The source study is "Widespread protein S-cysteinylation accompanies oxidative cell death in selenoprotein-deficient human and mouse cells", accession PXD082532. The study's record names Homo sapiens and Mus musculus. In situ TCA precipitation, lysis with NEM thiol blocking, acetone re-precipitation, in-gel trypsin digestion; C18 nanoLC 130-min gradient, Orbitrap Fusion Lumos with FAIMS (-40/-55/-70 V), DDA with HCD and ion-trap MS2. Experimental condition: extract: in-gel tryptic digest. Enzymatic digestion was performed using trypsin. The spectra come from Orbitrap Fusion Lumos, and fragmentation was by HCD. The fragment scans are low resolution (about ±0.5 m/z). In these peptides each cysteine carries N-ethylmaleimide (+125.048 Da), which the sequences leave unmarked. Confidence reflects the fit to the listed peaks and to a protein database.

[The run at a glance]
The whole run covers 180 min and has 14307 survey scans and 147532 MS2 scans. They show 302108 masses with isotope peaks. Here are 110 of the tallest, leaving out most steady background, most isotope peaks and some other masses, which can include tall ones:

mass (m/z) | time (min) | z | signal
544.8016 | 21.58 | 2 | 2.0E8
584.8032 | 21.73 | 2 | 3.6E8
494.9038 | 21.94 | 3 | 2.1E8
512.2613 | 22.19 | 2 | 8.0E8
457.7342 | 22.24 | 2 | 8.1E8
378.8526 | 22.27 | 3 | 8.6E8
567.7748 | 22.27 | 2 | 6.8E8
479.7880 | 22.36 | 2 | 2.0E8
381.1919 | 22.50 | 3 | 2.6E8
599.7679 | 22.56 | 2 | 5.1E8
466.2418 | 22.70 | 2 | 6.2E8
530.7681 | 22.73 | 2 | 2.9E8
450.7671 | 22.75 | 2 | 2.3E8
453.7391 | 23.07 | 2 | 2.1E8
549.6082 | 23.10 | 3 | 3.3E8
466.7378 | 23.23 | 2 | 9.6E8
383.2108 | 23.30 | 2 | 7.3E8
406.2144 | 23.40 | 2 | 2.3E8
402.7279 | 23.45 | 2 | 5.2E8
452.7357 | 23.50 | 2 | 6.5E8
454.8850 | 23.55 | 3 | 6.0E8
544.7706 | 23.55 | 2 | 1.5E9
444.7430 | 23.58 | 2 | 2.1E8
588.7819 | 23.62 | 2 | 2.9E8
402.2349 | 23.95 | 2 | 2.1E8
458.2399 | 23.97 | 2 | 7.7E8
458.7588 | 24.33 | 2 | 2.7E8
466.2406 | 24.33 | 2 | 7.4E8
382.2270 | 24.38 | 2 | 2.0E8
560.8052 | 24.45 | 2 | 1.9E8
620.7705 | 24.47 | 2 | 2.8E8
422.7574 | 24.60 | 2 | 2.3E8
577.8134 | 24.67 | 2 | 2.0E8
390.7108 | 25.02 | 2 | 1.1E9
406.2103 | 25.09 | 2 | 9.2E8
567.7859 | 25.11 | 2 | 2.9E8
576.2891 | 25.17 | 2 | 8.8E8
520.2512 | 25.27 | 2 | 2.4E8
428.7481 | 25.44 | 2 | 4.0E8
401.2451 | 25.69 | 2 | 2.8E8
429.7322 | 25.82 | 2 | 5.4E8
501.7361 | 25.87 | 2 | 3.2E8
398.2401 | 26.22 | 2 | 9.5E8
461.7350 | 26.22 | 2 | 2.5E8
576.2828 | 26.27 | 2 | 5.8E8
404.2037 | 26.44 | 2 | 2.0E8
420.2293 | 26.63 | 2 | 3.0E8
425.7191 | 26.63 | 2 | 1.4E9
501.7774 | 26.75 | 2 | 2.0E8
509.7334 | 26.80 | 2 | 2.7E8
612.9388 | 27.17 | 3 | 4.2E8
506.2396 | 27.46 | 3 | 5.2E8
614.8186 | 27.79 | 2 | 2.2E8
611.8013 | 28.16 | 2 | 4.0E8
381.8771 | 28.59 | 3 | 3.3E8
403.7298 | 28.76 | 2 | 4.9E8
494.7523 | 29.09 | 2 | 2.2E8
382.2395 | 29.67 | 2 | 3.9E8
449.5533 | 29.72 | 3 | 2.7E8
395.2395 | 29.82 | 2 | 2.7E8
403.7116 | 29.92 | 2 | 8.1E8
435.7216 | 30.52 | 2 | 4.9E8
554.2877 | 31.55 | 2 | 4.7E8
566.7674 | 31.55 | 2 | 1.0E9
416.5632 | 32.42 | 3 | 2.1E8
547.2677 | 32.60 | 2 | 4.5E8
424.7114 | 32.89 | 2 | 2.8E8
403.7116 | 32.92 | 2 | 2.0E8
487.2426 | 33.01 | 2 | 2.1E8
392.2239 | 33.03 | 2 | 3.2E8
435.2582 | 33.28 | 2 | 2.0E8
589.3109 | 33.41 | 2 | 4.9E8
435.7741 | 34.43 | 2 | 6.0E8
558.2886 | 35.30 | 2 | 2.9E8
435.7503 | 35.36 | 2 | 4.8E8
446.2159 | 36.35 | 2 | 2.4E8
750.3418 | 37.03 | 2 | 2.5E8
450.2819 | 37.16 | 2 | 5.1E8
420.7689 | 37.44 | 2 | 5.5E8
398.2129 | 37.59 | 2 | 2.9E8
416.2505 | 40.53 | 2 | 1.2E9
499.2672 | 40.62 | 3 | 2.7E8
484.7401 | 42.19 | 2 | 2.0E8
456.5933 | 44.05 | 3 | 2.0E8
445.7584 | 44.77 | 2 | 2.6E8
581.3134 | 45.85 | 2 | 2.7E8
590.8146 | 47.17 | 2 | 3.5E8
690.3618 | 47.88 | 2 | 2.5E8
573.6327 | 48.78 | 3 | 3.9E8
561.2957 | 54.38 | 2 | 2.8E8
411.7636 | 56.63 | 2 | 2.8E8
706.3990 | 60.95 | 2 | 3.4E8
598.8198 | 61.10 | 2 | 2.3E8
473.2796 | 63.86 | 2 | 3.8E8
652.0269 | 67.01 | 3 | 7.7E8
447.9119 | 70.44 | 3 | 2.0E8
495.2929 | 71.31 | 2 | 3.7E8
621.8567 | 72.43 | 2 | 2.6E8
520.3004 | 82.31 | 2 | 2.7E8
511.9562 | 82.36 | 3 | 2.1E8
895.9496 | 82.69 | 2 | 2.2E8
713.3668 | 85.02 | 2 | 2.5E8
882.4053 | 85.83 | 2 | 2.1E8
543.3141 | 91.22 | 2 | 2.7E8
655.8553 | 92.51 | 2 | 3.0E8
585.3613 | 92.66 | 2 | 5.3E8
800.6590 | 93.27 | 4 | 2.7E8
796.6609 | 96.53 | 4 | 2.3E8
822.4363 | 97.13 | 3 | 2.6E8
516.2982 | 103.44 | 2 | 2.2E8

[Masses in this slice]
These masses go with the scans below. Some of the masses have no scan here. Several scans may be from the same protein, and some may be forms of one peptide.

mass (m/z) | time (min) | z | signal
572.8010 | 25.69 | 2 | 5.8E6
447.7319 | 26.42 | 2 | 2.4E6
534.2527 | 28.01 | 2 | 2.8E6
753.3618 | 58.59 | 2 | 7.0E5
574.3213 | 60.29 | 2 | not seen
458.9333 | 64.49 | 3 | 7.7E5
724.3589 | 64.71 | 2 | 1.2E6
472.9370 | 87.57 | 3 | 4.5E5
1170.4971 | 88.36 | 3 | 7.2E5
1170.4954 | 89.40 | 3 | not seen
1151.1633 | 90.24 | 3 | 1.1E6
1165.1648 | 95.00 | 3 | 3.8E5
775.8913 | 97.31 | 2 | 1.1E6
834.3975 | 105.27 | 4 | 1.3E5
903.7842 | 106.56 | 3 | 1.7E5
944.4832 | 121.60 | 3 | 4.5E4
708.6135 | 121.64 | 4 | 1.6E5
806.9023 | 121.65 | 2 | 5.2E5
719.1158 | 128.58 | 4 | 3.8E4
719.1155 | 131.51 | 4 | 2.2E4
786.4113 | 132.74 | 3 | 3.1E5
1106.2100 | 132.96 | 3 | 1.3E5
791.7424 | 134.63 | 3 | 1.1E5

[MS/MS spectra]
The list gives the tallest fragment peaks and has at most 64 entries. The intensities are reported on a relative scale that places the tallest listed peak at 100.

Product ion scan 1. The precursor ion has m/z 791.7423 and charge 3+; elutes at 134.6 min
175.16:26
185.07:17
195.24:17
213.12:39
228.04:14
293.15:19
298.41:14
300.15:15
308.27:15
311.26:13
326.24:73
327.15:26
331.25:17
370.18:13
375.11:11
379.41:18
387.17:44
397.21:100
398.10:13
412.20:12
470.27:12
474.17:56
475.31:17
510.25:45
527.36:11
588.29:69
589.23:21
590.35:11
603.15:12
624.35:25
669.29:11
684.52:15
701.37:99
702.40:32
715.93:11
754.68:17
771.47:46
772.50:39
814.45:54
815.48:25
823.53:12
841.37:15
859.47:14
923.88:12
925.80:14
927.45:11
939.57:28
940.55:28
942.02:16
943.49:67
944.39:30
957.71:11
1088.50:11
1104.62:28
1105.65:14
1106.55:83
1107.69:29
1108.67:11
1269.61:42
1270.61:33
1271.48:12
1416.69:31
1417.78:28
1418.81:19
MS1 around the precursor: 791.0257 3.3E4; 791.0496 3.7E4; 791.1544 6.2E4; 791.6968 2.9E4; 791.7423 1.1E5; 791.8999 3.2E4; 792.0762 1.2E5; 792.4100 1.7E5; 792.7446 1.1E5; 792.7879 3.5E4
Assigned peaks: 175.16 (y1), 213.12 (b2), 308.27 (b3-H2O), 326.24 (b3), 370.18 (y3-NH3), 387.17 (y3), 397.21 (b4), 398.10 (b4 isotope), 474.17 (y4), 475.31 (y4 isotope), 510.25 (b5), 588.29 (y5), 589.23 (y5 isotope), 624.35 (b6), 701.37 (y6), 702.40 (y6 isotope), 715.93 (b12^2), 771.47 (b7), 814.45 (y7), 815.48 (y7 isotope), 841.37 (b8-NH3), 939.57 (b9-H2O), 940.55 (b9-NH3), 943.49 (y8), 944.39 (y8 isotope), 1088.50 (y9-H2O), 1104.62 (b10), 1105.65 (b10 isotope), 1106.55 (y9), 1107.69 (y9 isotope), 1269.61 (y10), 1270.61 (y10 isotope), 1416.69 (y11), 1417.78 (y11 isotope)
Match: [+42.0106]-LGLALNFSVFYYEILNSPDR (prob. 70%) / another sequence or form (prob. 30%)
Protein: 14-3-3 protein epsilon (YWHAE, P62258, Homo sapiens), if the peptide is right

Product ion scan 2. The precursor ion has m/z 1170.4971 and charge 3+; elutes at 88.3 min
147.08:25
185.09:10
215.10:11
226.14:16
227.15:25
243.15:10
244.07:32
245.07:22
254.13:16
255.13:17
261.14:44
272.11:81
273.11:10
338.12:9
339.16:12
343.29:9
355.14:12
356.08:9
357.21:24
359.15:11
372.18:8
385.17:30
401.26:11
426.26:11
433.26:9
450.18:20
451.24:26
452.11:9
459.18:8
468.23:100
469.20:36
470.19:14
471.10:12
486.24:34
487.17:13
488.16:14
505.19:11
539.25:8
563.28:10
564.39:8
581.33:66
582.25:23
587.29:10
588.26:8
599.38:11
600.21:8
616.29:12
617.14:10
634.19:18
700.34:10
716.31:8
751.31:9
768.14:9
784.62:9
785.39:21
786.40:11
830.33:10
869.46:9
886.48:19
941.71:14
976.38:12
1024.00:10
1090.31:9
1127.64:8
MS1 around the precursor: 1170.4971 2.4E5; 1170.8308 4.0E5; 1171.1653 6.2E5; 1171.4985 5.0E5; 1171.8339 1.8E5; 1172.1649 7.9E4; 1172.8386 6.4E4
Assigned peaks: 147.08 (y1), 243.15 (y2-H2O), 244.07 (a2), 254.13 (b2-H2O), 261.14 (y2), 272.11 (b2), 357.21 (a3), 372.18 (y3-H2O), 385.17 (b3), 468.23 (b4-H2O), 469.20 (b4-H2O isotope), 486.24 (b4), 488.16 (y4-NH3), 505.19 (y4), 581.33 (b5-H2O), 599.38 (b5), 634.19 (y5), 716.31 (y6-NH3), 785.39 (b6), 786.40 (b6 isotope), 830.33 (y7-H2O or y14^2), 869.46 (b7-NH3), 886.48 (b7), 976.38 (y8)
Match: [+42.0106]-DNLTLWTSDM[+15.9949]QGDGEEQNKEALQDVEDENQ (prob. 40%) / another sequence or form (prob. 60%)
Protein: 14-3-3 protein epsilon (YWHAE, P62258, Homo sapiens), if the peptide is right

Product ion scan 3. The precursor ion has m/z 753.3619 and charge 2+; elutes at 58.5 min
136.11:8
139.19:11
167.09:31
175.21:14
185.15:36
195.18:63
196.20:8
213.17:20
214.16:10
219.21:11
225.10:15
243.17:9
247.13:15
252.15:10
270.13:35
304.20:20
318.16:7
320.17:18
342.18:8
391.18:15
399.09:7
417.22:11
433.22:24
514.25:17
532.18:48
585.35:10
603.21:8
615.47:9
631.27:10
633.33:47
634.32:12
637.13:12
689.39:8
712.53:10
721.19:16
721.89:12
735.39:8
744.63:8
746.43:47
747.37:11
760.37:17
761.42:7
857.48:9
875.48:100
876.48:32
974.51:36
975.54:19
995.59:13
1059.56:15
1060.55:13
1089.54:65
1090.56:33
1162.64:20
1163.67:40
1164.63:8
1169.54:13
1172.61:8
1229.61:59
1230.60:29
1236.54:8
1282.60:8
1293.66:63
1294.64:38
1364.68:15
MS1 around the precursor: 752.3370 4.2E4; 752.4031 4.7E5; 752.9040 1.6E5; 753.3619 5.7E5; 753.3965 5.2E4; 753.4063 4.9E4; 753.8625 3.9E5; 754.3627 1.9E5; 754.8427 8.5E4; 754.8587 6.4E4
Assigned peaks: 175.21 (y1), 185.15 (a2), 195.18 (b2-H2O), 213.17 (b2), 252.15 (b3-H2O), 270.13 (b3), 304.20 (y2), 399.09 (b4-H2O), 417.22 (b4), 433.22 (y3), 514.25 (b5-H2O or y4-H2O), 532.18 (b5), 603.21 (a6), 631.27 (b6), 633.33 (y5), 634.32 (y5 isotope), 744.63 (p-H2O^2), 746.43 (y6), 747.37 (y6 isotope), 760.37 (b7), 761.42 (b7 isotope), 857.48 (y7-H2O), 875.48 (y7), 876.48 (y7 isotope), 974.51 (y8), 975.54 (y8 isotope), 1089.54 (y9), 1090.56 (y9 isotope), 1236.54 (y10), 1293.66 (y11), 1294.64 (y11 isotope), 1364.68 (y12)
Match: [+42.0106]-VAGM[+15.9949]DVELTVEER (prob. 85%) / another sequence or form (prob. 15%)
Protein: 14-3-3 protein epsilon (YWHAE, P62258, Homo sapiens)

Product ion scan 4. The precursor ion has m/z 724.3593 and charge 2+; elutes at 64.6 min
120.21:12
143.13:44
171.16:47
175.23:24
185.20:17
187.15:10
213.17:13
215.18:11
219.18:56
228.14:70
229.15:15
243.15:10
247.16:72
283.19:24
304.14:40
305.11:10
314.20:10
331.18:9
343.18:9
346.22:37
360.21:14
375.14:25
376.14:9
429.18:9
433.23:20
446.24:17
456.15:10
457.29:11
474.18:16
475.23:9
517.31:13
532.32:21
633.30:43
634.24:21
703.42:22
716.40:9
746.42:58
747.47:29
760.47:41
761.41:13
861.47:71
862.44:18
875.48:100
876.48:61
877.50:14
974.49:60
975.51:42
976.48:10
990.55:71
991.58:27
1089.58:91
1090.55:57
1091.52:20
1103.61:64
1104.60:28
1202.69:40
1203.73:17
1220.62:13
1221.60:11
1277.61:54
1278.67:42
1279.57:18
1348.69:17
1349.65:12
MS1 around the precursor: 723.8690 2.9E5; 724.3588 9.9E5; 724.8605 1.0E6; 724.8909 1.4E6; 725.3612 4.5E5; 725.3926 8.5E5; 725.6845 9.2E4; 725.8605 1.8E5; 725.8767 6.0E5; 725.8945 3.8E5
Relative to scan 3, this peptide measures about 58.01 Da lighter. Recurring here: scan 3's y1, y2, y3, y5, y6, y7, y8 and y9. Moved by the same mass: that scan's b5 to 474.18.
Assigned peaks: 143.13 (a2), 171.16 (b2), 175.23 (y1), 228.14 (b3), 304.14 (y2), 331.18 (a4), 433.23 (y3), 446.24 (a5), 456.15 (b5-H2O), 474.18 (b5), 532.32 (y4), 633.30 (y5), 634.24 (y5 isotope), 746.42 (y6), 747.47 (y6 isotope), 875.48 (y7), 876.48 (y7 isotope), 974.49 (y8), 975.51 (y8 isotope), 1089.58 (y9), 1090.55 (y9 isotope), 1220.62 (y10), 1221.60 (y10 isotope), 1277.61 (y11), 1278.67 (y11 isotope), 1348.69 (y12), 1349.65 (y12 isotope)
Match: VAGMDVELTVEER (prob. 99%)
Protein: 14-3-3 protein epsilon (YWHAE, P62258, Homo sapiens)

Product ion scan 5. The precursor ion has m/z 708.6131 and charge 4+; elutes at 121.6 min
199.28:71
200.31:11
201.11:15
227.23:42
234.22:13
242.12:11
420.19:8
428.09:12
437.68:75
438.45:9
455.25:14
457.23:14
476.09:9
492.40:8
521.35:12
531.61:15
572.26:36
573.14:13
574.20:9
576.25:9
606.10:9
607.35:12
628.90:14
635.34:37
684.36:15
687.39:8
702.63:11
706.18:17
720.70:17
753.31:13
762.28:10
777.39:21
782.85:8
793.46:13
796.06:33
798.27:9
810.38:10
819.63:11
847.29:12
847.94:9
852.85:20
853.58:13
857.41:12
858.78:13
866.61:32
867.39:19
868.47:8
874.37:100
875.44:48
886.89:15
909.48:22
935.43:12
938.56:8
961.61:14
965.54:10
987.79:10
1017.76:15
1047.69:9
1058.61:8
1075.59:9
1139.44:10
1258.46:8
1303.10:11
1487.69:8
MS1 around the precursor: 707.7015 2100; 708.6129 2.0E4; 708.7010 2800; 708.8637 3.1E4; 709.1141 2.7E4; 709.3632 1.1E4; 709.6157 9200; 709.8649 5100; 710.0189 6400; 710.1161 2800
Assigned peaks: 199.28 (a2), 227.23 (b2), 234.22 (y2), 420.19 (y4), 437.68 (y9^2), 455.25 (b3), 521.35 (y5), 635.34 (y6), 777.39 (y8), 798.27 (b5 or b12^2), 847.29 (y16^2), 857.41 (y9-NH3 or b13-H2O^2), 866.61 (b13^2), 874.37 (y9), 875.44 (y9 isotope), 1017.76 (y19^2), 1139.44 (b8), 1303.10 (y22^2)
Match: LICCDILDVLDKHLIPAANTGESK (prob. 99%)
Protein: 14-3-3 protein epsilon (YWHAE, P62258, Homo sapiens)

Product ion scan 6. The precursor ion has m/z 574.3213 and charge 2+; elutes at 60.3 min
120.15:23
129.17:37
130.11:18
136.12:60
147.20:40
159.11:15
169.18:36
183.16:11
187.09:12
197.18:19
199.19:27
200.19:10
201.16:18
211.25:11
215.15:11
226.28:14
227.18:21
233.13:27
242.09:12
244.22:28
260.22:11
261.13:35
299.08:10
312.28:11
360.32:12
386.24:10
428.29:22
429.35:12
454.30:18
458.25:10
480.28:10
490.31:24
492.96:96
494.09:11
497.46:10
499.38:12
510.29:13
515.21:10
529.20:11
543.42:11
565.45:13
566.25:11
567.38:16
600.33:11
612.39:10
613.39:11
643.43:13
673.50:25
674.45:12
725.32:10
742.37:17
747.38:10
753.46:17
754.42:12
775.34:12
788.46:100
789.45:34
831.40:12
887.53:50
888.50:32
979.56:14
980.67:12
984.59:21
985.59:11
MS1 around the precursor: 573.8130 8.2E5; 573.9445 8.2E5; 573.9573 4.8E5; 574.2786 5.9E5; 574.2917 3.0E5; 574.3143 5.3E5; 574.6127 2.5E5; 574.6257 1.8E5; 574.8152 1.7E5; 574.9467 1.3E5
Assigned peaks: no ion series assigned
Match: no peptide assigned

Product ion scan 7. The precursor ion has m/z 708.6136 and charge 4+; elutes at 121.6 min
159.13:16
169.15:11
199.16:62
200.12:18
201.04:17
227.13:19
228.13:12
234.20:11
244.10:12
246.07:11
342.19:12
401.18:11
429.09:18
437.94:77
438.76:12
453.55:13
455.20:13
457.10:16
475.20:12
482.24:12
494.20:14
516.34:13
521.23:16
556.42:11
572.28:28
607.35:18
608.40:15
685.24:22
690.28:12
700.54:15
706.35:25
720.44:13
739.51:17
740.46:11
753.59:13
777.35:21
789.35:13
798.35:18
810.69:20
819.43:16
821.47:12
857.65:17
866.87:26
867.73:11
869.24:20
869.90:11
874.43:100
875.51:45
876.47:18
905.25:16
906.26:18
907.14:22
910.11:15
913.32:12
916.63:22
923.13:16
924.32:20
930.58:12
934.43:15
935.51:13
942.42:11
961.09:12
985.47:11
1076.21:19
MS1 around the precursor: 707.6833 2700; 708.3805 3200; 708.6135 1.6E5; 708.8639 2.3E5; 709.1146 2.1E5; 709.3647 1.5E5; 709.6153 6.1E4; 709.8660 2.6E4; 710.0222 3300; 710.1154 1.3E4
The same precursor as scan 5 and at about the same time. Shared peaks include that scan's b2, b3, y2, y5, y8, y9 and y9^2.
Assigned peaks: 199.16 (a2), 227.13 (b2), 234.20 (y2), 437.94 (y9^2), 455.20 (b3), 521.23 (y5), 706.35 (y7), 777.35 (y8), 798.35 (b5), 874.43 (y9), 875.51 (y9 isotope), 923.13 (b14^2), 961.09 (y18^2)
Match: LICCDILDVLDKHLIPAANTGESK (prob. 99%)
Protein: 14-3-3 protein epsilon (YWHAE, P62258, Homo sapiens)

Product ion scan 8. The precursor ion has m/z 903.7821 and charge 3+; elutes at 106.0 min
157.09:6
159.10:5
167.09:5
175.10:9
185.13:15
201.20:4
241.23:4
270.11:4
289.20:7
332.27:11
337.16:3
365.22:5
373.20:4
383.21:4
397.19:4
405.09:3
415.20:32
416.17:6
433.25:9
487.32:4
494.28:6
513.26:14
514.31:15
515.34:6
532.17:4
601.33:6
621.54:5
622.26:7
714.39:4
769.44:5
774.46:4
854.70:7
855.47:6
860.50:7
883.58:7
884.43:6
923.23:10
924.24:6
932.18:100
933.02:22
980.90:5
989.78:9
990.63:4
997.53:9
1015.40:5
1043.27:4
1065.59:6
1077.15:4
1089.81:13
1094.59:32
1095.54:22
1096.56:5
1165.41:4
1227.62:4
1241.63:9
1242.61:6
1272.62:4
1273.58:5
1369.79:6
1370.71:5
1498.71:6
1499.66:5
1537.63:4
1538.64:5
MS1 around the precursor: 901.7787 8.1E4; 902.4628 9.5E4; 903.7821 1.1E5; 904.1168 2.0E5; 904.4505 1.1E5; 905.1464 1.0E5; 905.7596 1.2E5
Assigned peaks: 167.09 (b2-H2O), 175.10 (y1), 185.13 (b2), 332.27 (b3), 415.20 (b4-H2O), 416.17 (b4-H2O isotope), 433.25 (b4), 513.26 (y4), 514.31 (b5-H2O), 515.34 (b5-H2O isotope), 601.33 (b6-H2O), 714.39 (b7-H2O), 860.50 (y7), 883.58 (y15^2), 923.23 (y16-H2O^2), 932.18 (y16^2), 989.78 (y17^2), 997.53 (y8), 1089.81 (y19^2), 1094.59 (y9), 1095.54 (y9 isotope), 1241.63 (y10), 1242.61 (y10 isotope), 1369.79 (y11), 1370.71 (y11 isotope), 1498.71 (y12), 1499.66 (y12 isotope)
Match: [+42.0106]-AAFTVSLDPGPLEQFPHSMEPQLR (prob. 85%) / another sequence or form (prob. 15%)
Protein: mRNA turnover protein 4 homolog (MRTO4, Q9UKD2, Homo sapiens)

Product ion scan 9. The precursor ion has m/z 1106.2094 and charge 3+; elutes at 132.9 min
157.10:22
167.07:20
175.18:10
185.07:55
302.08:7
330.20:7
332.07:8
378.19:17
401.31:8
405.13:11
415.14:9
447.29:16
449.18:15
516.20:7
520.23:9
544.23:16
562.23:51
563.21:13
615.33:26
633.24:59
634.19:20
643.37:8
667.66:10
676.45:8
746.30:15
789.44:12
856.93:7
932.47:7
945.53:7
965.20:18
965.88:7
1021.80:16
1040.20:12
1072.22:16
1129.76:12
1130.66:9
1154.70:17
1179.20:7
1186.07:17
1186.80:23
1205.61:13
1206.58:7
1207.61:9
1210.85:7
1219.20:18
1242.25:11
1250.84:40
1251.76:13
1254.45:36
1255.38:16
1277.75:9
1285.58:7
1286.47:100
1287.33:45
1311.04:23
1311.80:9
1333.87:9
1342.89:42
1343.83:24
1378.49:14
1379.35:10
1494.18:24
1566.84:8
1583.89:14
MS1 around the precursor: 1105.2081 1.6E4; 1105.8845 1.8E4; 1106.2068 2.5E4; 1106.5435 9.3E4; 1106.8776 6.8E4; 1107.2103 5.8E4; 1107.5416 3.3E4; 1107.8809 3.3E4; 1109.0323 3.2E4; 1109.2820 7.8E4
Assigned peaks: 157.10 (a2 or y1-H2O), 167.07 (b2-H2O), 175.18 (y1), 185.07 (b2), 332.07 (b3), 401.31 (y3), 447.29 (b4), 544.23 (b5-H2O), 562.23 (b5), 563.21 (b5 isotope), 615.33 (b6-H2O), 633.24 (b6), 634.19 (b6 isotope), 667.66 (y11^2), 676.45 (y5), 746.30 (b7), 789.44 (y6), 856.93 (y14^2), 965.20 (y16^2), 1021.80 (y17^2), 1072.22 (y18^2), 1129.76 (y19^2), 1186.07 (y20^2), 1205.61 (y10), 1206.58 (y10 isotope), 1250.84 (y21^2), 1286.47 (y22^2), 1333.87 (y11), 1342.89 (y23^2), 1378.49 (y24^2), 1583.89 (y13)
Match: [+42.0106]-AAFDDAIAELDTLSEESYKDSTLIM[+15.9949]QLLR (prob. 85%) / another sequence or form (prob. 15%)
Protein: 14-3-3 protein epsilon (YWHAE, P62258, Homo sapiens)

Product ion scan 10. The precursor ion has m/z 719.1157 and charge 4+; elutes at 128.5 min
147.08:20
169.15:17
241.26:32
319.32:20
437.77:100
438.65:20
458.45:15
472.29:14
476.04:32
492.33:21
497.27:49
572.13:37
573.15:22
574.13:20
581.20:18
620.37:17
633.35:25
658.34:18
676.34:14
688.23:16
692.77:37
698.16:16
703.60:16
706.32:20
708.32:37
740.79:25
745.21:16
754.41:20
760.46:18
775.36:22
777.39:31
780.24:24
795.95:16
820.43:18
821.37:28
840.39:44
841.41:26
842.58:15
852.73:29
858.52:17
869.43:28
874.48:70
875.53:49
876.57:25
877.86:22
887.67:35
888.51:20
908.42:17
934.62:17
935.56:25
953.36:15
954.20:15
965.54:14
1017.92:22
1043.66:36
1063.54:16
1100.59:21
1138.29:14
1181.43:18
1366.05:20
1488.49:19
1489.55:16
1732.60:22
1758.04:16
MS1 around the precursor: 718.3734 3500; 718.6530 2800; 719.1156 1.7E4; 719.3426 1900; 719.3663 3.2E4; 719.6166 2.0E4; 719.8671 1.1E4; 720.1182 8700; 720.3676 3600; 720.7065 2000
Relative to scan 7, the neutral mass is about 42.01 Da heavier. Recurring here: scan 7's y7, y8, y9 and y9^2. Shifted by that mass: that scan's b3 to 497.27, b5 to 840.39.
Assigned peaks: 147.08 (y1), 241.26 (a2), 437.77 (y9^2), 497.27 (b3), 706.32 (y7), 740.79 (y14^2), 760.46 (y8-NH3), 777.39 (y8), 840.39 (b5), 841.41 (b5 isotope), 869.43 (y22^3), 874.48 (y9), 875.53 (y9 isotope), 887.67 (b13^2), 953.36 (b6), 1017.92 (y19^2), 1100.59 (y11), 1181.43 (b8)
Match: [+42.0106]-LICCDILDVLDKHLIPAANTGESK (prob. 90%)
Protein: 14-3-3 protein epsilon (YWHAE, P62258, Homo sapiens)

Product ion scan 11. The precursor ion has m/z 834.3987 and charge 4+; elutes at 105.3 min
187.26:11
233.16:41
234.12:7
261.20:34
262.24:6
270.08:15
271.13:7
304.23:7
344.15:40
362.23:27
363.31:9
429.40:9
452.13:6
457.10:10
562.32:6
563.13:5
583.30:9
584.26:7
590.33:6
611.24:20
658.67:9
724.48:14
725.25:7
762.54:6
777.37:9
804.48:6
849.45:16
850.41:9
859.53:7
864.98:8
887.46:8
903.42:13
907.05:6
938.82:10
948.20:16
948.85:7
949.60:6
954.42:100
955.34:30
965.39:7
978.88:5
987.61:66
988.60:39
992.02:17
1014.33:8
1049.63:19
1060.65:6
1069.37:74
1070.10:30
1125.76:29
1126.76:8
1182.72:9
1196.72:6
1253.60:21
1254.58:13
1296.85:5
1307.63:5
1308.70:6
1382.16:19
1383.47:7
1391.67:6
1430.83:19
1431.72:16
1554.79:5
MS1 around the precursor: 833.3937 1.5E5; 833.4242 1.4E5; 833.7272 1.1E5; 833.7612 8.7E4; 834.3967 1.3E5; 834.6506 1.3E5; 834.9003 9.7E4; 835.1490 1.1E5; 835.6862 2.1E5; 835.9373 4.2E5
Assigned peaks: 233.16 (a2), 261.20 (b2), 304.23 (y2), 344.15 (b3-H2O), 362.23 (b3), 363.31 (b3 isotope), 562.32 (y4), 658.67 (y17^3), 777.37 (y13^2), 849.45 (y7), 850.41 (y7 isotope), 903.42 (y15^2), 938.82 (y16^2), 954.42 (y24^3 or b8-H2O), 987.61 (y17^2), 992.02 (y25^3), 1049.63 (y9), 1069.37 (y18^2), 1070.10 (b18^2), 1125.76 (y19^2), 1196.72 (y10), 1253.60 (y11), 1254.58 (y11 isotope), 1382.16 (y23^2), 1430.83 (y24^2)
Match: IFTLPGDCLIYPAHDYHGFTVSTVEEER (prob. 99%)
Protein: Persulfide dioxygenase ETHE1, mitochondrial (ETHE1, O95571, Homo sapiens)

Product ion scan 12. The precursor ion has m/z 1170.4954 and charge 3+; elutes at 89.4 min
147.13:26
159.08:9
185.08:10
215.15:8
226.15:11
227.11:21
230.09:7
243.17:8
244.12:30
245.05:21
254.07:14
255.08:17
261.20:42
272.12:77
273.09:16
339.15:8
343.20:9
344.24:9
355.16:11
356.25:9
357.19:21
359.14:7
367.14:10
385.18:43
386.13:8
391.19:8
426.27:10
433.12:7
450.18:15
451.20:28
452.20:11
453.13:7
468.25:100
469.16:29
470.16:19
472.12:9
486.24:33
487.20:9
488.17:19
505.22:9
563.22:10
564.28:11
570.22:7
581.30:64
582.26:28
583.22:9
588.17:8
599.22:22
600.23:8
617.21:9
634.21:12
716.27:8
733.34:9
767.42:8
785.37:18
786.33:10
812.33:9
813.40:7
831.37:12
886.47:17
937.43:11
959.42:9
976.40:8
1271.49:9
Assigned peaks: 147.13 (y1), 159.08 (imm(W)), 243.17 (y2-H2O), 244.12 (a2), 254.07 (b2-H2O), 255.08 (b2-NH3), 261.20 (y2), 272.12 (b2), 357.19 (a3), 367.14 (b3-H2O), 385.18 (b3), 386.13 (b3 isotope), 468.25 (b4-H2O), 486.24 (b4), 488.17 (y4-NH3), 505.22 (y4), 581.30 (b5-H2O), 599.22 (b5), 600.23 (b5 isotope), 617.21 (y5-NH3), 634.21 (y5), 716.27 (y6-NH3), 733.34 (y6), 767.42 (b6-H2O), 785.37 (b6), 786.33 (b6 isotope), 886.47 (b7), 959.42 (y16^2 or y8-NH3), 976.40 (y8)
Match: [+42.0106]-DNLTLWTSDM[+15.9949]QGDGEEQNKEALQDVEDENQ (prob. 40%) / another sequence or form (prob. 60%)
Protein: 14-3-3 protein epsilon (YWHAE, P62258, Homo sapiens), if the peptide is right

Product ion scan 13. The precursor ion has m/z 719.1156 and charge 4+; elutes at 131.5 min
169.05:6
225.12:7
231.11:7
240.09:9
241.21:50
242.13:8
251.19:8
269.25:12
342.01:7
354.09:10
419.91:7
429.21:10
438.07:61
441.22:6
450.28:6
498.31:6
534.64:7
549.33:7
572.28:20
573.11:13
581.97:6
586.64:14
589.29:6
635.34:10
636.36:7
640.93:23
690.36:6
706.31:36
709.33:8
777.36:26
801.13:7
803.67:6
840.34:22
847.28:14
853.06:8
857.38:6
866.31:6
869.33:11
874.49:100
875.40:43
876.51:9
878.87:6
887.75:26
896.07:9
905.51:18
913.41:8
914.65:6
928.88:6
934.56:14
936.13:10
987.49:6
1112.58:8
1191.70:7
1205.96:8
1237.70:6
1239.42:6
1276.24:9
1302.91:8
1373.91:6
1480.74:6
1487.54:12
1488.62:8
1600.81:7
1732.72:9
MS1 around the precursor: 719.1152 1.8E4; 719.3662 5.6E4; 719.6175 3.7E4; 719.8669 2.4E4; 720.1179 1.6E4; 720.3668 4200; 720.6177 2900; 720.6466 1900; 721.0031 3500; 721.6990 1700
Same precursor as scan 10, but 3 min later. The peaks in common include that scan's b5, b13^2, y7, y8, y9, y9^2 and y22^3.
Assigned peaks: 241.21 (a2), 251.19 (b2-H2O), 269.25 (b2), 438.07 (y9^2), 635.34 (y6), 640.93 (b9^2), 706.31 (y7), 777.36 (y8), 840.34 (b5), 847.28 (y16^2), 857.38 (y9-NH3), 869.33 (y22^3), 874.49 (y9), 875.40 (y9 isotope), 887.75 (b13^2), 987.49 (y10), 1237.70 (y12)
Match: [+42.0106]-LICCDILDVLDKHLIPAANTGESK (prob. 85%) / another sequence or form (prob. 15%)
Protein: 14-3-3 protein epsilon (YWHAE, P62258, Homo sapiens)

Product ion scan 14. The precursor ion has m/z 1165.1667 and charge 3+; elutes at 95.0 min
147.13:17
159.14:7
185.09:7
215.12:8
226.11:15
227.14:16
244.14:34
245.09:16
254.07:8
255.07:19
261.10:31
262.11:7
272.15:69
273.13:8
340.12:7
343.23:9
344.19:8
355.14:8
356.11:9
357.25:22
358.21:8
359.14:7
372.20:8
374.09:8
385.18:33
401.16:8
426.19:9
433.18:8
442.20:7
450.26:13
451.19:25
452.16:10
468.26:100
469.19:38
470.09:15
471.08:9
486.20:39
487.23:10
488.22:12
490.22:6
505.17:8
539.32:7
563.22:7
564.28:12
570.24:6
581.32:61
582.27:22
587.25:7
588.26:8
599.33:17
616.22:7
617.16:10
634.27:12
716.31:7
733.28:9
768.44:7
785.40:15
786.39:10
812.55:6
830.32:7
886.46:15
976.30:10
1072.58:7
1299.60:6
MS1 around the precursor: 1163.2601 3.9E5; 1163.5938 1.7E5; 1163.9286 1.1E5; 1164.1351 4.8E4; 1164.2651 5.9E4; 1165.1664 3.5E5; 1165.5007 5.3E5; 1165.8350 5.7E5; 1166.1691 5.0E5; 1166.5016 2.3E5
Assigned peaks: 147.13 (y1), 159.14 (imm(W)), 244.14 (a2), 254.07 (b2-H2O), 255.07 (b2-NH3), 261.10 (y2), 272.15 (b2), 357.25 (a3), 372.20 (y3-H2O), 385.18 (b3), 468.26 (b4-H2O), 469.19 (b4-H2O isotope), 486.20 (b4), 488.22 (y4-NH3), 505.17 (y4), 581.32 (b5-H2O), 599.33 (b5), 616.22 (y5-H2O), 617.16 (y5-NH3), 634.27 (y5), 716.31 (y6-NH3), 733.28 (y6), 768.44 (b6-NH3), 785.40 (b6), 886.46 (b7), 976.30 (y8)
Match: [+42.0106]-DNLTLWTSDMQGDGEEQNKEALQDVEDENQ (prob. 40%) / another sequence or form (prob. 60%)
Protein: 14-3-3 protein epsilon (YWHAE, P62258, Homo sapiens), if the peptide is right

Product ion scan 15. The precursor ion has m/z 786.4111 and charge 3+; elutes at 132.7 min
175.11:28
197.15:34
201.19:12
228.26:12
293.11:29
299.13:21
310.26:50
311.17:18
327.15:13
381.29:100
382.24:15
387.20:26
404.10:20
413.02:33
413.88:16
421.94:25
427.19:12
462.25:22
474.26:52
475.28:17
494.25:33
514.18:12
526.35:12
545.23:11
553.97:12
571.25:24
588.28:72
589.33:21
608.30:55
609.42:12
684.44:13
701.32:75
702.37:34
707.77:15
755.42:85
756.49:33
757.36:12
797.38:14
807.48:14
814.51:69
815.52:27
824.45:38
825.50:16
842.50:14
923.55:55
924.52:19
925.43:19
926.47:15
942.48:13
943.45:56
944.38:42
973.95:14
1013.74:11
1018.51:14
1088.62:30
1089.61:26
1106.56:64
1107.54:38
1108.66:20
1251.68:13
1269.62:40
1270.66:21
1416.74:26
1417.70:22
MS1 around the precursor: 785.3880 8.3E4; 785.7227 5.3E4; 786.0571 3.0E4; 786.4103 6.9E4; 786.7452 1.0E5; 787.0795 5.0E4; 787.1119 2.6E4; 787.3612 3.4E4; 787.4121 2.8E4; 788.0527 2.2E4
Assigned peaks: 175.11 (y1), 197.15 (b2), 310.26 (b3), 381.29 (b4), 382.24 (b4 isotope), 387.20 (y3), 421.94 (b8^2), 474.26 (y4), 475.28 (y4 isotope), 494.25 (b5), 553.97 (y9^2), 571.25 (y5-NH3), 588.28 (y5), 589.33 (y5 isotope), 608.30 (b6), 609.42 (b6 isotope), 684.44 (y6-NH3), 701.32 (y6), 702.37 (y6 isotope), 707.77 (b12^2), 755.42 (b7), 756.49 (b7 isotope), 797.38 (y7-NH3), 814.51 (y7), 815.52 (y7 isotope), 824.45 (b8-H2O), 842.50 (b8), 923.55 (b9-H2O or y15-H2O^2), 942.48 (b16^2), 943.45 (y8), 944.38 (y8 isotope), 1088.62 (b10), 1089.61 (b10 isotope), 1106.56 (y9), 1107.54 (y9 isotope), 1251.68 (b11), 1269.62 (y10), 1270.66 (y10 isotope), 1416.74 (y11), 1417.70 (y11 isotope)
Match: [+26.0157]-LGLALNFSVFYYEILNSPDR (prob. 60%) / another sequence or form (prob. 40%)
Protein: 14-3-3 protein epsilon (YWHAE, P62258, Homo sapiens), if the peptide is right

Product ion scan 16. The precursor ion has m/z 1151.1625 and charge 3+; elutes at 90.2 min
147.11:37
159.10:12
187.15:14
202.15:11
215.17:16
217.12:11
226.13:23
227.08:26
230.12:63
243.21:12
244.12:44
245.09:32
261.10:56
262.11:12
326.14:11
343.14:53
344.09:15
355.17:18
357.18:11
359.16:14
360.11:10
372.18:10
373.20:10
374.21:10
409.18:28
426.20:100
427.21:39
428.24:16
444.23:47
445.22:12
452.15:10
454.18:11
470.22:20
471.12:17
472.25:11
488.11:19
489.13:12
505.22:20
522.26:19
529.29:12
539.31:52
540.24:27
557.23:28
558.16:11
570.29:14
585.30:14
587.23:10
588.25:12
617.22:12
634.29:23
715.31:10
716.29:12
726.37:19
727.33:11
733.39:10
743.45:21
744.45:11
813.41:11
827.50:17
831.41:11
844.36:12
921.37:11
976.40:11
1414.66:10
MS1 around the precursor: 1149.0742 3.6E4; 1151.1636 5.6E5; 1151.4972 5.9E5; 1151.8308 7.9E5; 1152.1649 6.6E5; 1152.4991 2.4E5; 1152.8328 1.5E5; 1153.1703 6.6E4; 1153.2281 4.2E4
Assigned peaks: 147.11 (y1), 159.10 (imm(W)), 202.15 (a2), 230.12 (b2), 244.12 (y2-NH3), 261.10 (y2), 326.14 (b3-NH3), 343.14 (b3), 372.18 (y3-H2O or b6^2), 373.20 (y3-NH3), 426.20 (b4-H2O), 427.21 (b4-H2O isotope), 444.23 (b4), 445.22 (b4 isotope), 505.22 (y4), 529.29 (a5), 539.31 (b5-H2O), 557.23 (b5), 558.16 (b5 isotope), 617.22 (y5-NH3), 634.29 (y5), 716.29 (y6-NH3), 726.37 (b6-NH3), 727.33 (b6-NH3 isotope), 733.39 (y6), 743.45 (b6), 744.45 (b6 isotope), 827.50 (b7-NH3), 844.36 (b7), 976.40 (y8)
Match: DNLTLWTSDMQGDGEEQNKEALQDVEDENQ (prob. 90%)
Protein: 14-3-3 protein epsilon (YWHAE, P62258, Homo sapiens)

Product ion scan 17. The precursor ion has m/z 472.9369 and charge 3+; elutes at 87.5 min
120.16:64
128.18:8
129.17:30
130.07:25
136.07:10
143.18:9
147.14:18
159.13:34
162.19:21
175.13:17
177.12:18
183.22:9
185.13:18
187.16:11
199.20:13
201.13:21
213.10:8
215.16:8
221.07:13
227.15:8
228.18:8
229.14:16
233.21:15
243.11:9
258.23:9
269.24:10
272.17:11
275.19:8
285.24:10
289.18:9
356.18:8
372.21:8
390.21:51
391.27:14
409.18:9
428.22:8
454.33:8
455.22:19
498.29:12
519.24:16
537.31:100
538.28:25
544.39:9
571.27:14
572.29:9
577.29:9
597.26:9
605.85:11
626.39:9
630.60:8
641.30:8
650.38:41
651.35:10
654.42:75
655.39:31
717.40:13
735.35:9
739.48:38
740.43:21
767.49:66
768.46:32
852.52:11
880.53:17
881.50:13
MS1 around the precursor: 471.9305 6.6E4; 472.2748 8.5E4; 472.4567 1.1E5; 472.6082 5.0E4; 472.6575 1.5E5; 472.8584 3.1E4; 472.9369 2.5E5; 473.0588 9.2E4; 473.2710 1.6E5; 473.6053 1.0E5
Assigned peaks: 120.16 (imm(F)), 128.18 (a1), 175.13 (y1), 185.13 (b3^2), 269.24 (y4^2), 272.17 (y2-NH3), 289.18 (y2), 372.21 (y3-H2O), 390.21 (y3), 391.27 (y3 isotope), 498.29 (b4), 519.24 (y4-H2O), 537.31 (y4), 538.28 (y4 isotope), 597.26 (b5), 650.38 (y5), 651.35 (y5 isotope), 654.42 (b6), 655.39 (b6 isotope), 767.49 (b7), 768.46 (b7 isotope), 880.53 (b8)
Match: [+42.0106]-LRGEVGLLFTNR (prob. 60%) / another sequence or form (prob. 40%)
Protein: mRNA turnover protein 4 homolog (MRTO4, Q9UKD2, Homo sapiens), if the peptide is right

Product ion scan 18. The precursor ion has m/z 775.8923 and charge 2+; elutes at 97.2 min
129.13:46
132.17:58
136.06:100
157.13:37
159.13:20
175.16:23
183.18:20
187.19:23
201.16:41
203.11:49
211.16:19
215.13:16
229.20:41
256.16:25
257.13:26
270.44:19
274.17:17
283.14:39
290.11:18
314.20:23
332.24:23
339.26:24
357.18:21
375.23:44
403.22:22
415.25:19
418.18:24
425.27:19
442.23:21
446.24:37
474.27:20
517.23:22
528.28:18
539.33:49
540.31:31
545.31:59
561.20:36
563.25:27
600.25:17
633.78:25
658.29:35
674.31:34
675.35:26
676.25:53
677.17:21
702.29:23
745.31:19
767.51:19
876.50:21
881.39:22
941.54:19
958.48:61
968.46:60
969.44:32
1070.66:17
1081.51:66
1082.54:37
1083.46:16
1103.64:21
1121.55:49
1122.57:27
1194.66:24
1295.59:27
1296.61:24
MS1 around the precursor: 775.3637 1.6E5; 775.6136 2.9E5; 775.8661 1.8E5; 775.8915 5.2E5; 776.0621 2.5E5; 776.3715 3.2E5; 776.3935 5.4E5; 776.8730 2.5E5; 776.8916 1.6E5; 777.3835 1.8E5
Assigned peaks: 129.13 (a2), 136.06 (imm(Y)), 157.13 (b2), 256.16 (b3), 339.26 (b4-H2O), 357.18 (b4 or y2-H2O), 375.23 (y2), 474.27 (y3), 881.39 (y6), 968.46 (y7), 969.44 (y7 isotope), 1081.51 (y8), 1082.54 (y8 isotope), 1194.66 (y9), 1295.59 (y10), 1296.61 (y10 isotope)
Match: GVVTLLSDYEVCK (prob. 99%)
Protein: mRNA turnover protein 4 homolog (MRTO4, Q9UKD2, Homo sapiens)

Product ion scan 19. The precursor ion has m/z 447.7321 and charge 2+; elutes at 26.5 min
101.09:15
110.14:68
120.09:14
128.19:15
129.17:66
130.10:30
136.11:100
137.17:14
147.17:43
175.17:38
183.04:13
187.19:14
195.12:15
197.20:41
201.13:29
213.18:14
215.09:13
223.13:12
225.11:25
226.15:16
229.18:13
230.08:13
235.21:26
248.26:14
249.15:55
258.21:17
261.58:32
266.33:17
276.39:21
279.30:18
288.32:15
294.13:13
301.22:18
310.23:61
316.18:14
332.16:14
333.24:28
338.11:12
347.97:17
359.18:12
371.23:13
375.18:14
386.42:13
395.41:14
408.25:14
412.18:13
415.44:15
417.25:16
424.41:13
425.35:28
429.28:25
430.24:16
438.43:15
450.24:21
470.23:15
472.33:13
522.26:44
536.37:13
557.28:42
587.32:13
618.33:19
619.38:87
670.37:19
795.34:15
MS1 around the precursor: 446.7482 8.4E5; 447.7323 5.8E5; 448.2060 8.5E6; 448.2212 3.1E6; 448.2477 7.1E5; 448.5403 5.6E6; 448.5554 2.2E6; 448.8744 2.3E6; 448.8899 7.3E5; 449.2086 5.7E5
Assigned peaks: 101.09 (a1), 129.17 (y1-H2O), 136.11 (imm(Y)), 147.17 (y1), 258.21 (b2), 310.23 (y2), 371.23 (b3), 408.25 (y3-NH3), 425.35 (y3), 470.23 (b4)
Match: QELVDYK (prob. 50%) / another sequence or form (prob. 50%)
Protein: Golgin subfamily A member 5 (Golga5, Q9QYE6, Mus musculus), if the peptide is right

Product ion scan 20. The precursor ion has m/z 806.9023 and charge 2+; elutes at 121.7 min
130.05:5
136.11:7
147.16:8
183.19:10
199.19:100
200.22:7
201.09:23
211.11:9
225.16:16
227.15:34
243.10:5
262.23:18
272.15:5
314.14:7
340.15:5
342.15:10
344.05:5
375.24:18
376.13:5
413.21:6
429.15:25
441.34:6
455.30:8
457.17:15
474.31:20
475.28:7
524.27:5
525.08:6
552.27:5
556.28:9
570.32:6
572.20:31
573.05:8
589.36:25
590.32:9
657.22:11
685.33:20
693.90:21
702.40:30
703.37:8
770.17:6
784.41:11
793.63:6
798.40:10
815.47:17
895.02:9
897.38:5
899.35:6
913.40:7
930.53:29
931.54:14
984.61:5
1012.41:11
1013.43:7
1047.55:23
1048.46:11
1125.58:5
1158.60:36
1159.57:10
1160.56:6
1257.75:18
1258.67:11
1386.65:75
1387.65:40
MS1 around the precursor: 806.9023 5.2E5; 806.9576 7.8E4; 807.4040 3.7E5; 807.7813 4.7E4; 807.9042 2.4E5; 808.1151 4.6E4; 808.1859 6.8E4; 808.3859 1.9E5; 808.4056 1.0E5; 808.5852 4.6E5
Against scan 5, the neutral mass is about 1218.63 Da lighter. Recurring here: scan 5's b2 and b3. Moved by the same mass, divided by the ion's charge: that scan's y22^2 to 693.90 (y10^2 here).
Assigned peaks: 130.05 (y1-NH3), 147.16 (y1), 199.19 (a2), 227.15 (b2), 262.23 (y2), 375.24 (y3), 376.13 (y3 isotope), 455.30 (b3), 474.31 (y4), 475.28 (y4 isotope), 589.36 (y5), 590.32 (y5 isotope), 693.90 (y10^2), 702.40 (y6), 703.37 (y6 isotope), 815.47 (y7), 930.53 (y8), 931.54 (y8 isotope), 1158.60 (y9), 1159.57 (y9 isotope), 1386.65 (y10), 1387.65 (y10 isotope)
Match: LICCDILDVLDK (prob. 99%)
Protein: 14-3-3 protein epsilon (YWHAE, P62258, Homo sapiens)

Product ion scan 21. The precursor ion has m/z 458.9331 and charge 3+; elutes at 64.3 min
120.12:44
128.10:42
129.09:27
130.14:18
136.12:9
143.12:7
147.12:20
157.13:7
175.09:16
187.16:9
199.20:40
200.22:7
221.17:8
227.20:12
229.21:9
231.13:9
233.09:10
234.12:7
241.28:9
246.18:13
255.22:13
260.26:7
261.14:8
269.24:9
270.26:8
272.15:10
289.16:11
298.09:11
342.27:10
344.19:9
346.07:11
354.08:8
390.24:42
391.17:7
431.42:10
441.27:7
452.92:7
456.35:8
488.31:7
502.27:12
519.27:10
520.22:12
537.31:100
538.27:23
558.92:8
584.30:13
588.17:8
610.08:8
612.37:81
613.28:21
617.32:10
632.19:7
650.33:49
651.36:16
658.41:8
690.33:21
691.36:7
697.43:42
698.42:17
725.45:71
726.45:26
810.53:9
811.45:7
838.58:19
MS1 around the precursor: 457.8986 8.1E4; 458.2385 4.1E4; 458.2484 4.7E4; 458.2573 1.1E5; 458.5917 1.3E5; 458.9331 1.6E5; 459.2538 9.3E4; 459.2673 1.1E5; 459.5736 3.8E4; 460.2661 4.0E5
Assigned peaks: 120.12 (imm(F)), 157.13 (y1-H2O), 175.09 (y1), 269.24 (y4^2 or b5-H2O^2), 272.15 (y2-NH3), 289.16 (y2), 390.24 (y3), 391.17 (y3 isotope), 452.92 (p-H2O^3), 456.35 (b4), 519.27 (y4-H2O), 520.22 (y4-NH3), 537.31 (y4), 538.27 (y4 isotope), 612.37 (b6), 613.28 (b6 isotope), 650.33 (y5), 651.36 (y5 isotope), 725.45 (b7), 726.45 (b7 isotope), 838.58 (b8)
Match: LRGEVGLLFTNR (prob. 99%)
Protein: mRNA turnover protein 4 homolog (MRTO4, Q9UKD2, Homo sapiens)

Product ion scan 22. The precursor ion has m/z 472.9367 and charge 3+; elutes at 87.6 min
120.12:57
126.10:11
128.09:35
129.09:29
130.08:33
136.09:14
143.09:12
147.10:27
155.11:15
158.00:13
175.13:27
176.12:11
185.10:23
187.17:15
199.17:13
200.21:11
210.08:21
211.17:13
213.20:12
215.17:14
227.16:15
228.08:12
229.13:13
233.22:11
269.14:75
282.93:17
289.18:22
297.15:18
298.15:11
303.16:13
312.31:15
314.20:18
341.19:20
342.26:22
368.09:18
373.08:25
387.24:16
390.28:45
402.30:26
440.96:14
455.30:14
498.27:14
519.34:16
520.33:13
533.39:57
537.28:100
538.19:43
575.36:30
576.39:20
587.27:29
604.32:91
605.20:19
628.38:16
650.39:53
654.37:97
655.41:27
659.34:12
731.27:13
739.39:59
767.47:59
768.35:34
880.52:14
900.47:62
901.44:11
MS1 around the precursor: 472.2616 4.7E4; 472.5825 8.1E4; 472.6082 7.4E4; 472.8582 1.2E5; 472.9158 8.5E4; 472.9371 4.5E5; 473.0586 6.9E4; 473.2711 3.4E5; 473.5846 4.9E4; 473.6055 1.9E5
Compared with scan 21, this peptide measures about 42.01 Da heavier. Recurring here: that scan's y1, y2, y3, y4 and y5. Shifted by that mass: scan 21's b4 to 498.27, b6 to 654.37, b7 to 767.47, b8 to 880.52.
Assigned peaks: 120.12 (imm(F)), 128.09 (a1), 175.13 (y1), 185.10 (b3^2), 269.14 (y4^2), 289.18 (y2), 312.31 (b2), 341.19 (a3), 390.28 (y3), 440.96 (b8^2), 498.27 (b4), 537.28 (y4), 538.19 (y4 isotope), 650.39 (y5), 654.37 (b6), 655.41 (b6 isotope), 767.47 (b7), 768.35 (b7 isotope), 880.52 (b8)
Match: [+42.0106]-LRGEVGLLFTNR (prob. 70%) / another sequence or form (prob. 30%)
Protein: mRNA turnover protein 4 homolog (MRTO4, Q9UKD2, Homo sapiens), if the peptide is right

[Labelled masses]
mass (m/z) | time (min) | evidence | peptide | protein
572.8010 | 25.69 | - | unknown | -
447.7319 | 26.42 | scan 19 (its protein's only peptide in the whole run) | QELVDYK (uncertain) | Golga5, if the peptide is right (rests on one peptide)
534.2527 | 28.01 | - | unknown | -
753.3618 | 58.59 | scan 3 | [+42.0106]-VAGM[+15.9949]DVELTVEER | YWHAE
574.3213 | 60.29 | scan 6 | unknown | -
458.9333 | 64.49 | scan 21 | LRGEVGLLFTNR | MRTO4
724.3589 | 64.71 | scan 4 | VAGMDVELTVEER | YWHAE
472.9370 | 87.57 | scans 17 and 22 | [+42.0106]-LRGEVGLLFTNR (uncertain) | MRTO4, if the peptide is right
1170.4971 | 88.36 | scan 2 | [+42.0106]-DNLTLWTSDM[+15.9949]QGDGEEQNKEALQDVEDENQ (only a guess) | YWHAE, if the peptide is right
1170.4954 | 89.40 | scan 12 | [+42.0106]-DNLTLWTSDM[+15.9949]QGDGEEQNKEALQDVEDENQ (only a guess) | YWHAE, if the peptide is right
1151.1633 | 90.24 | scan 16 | DNLTLWTSDMQGDGEEQNKEALQDVEDENQ | YWHAE
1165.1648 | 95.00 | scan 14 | [+42.0106]-DNLTLWTSDMQGDGEEQNKEALQDVEDENQ (only a guess) | YWHAE, if the peptide is right
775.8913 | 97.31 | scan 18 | GVVTLLSDYEVCK | MRTO4
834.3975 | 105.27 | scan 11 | IFTLPGDCLIYPAHDYHGFTVSTVEEER | ETHE1
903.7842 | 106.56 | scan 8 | [+42.0106]-AAFTVSLDPGPLEQFPHSMEPQLR | MRTO4
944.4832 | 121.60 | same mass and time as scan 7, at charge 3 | LICCDILDVLDKHLIPAANTGESK | YWHAE
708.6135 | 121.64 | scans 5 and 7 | LICCDILDVLDKHLIPAANTGESK | YWHAE
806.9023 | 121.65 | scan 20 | LICCDILDVLDK | YWHAE
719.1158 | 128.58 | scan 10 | [+42.0106]-LICCDILDVLDKHLIPAANTGESK | YWHAE
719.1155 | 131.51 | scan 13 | [+42.0106]-LICCDILDVLDKHLIPAANTGESK | YWHAE
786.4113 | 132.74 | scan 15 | [+26.0157]-LGLALNFSVFYYEILNSPDR (uncertain) | YWHAE, if the peptide is right
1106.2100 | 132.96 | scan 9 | [+42.0106]-AAFDDAIAELDTLSEESYKDSTLIM[+15.9949]QLLR | YWHAE
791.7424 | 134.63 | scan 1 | [+42.0106]-LGLALNFSVFYYEILNSPDR (uncertain) | YWHAE, if the peptide is right

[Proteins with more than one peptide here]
- Scans 3, 4, 5, 7, 9, 10, 13, 16 and 20: 5 peptides of 14-3-3 protein epsilon (YWHAE, P62258, Homo sapiens). These scans cover residues 30-42, 95-118 and 197-255 of its 255 residues. Scans 1, 2, 12, 14 and 15 may belong here too.
- Scans 8, 18 and 21: 3 peptides of mRNA turnover protein 4 homolog (MRTO4, Q9UKD2, Homo sapiens). These scans cover residues 96-107, 131-154 and 165-177 of its 239 residues. Scans 17 and 22 may belong here too.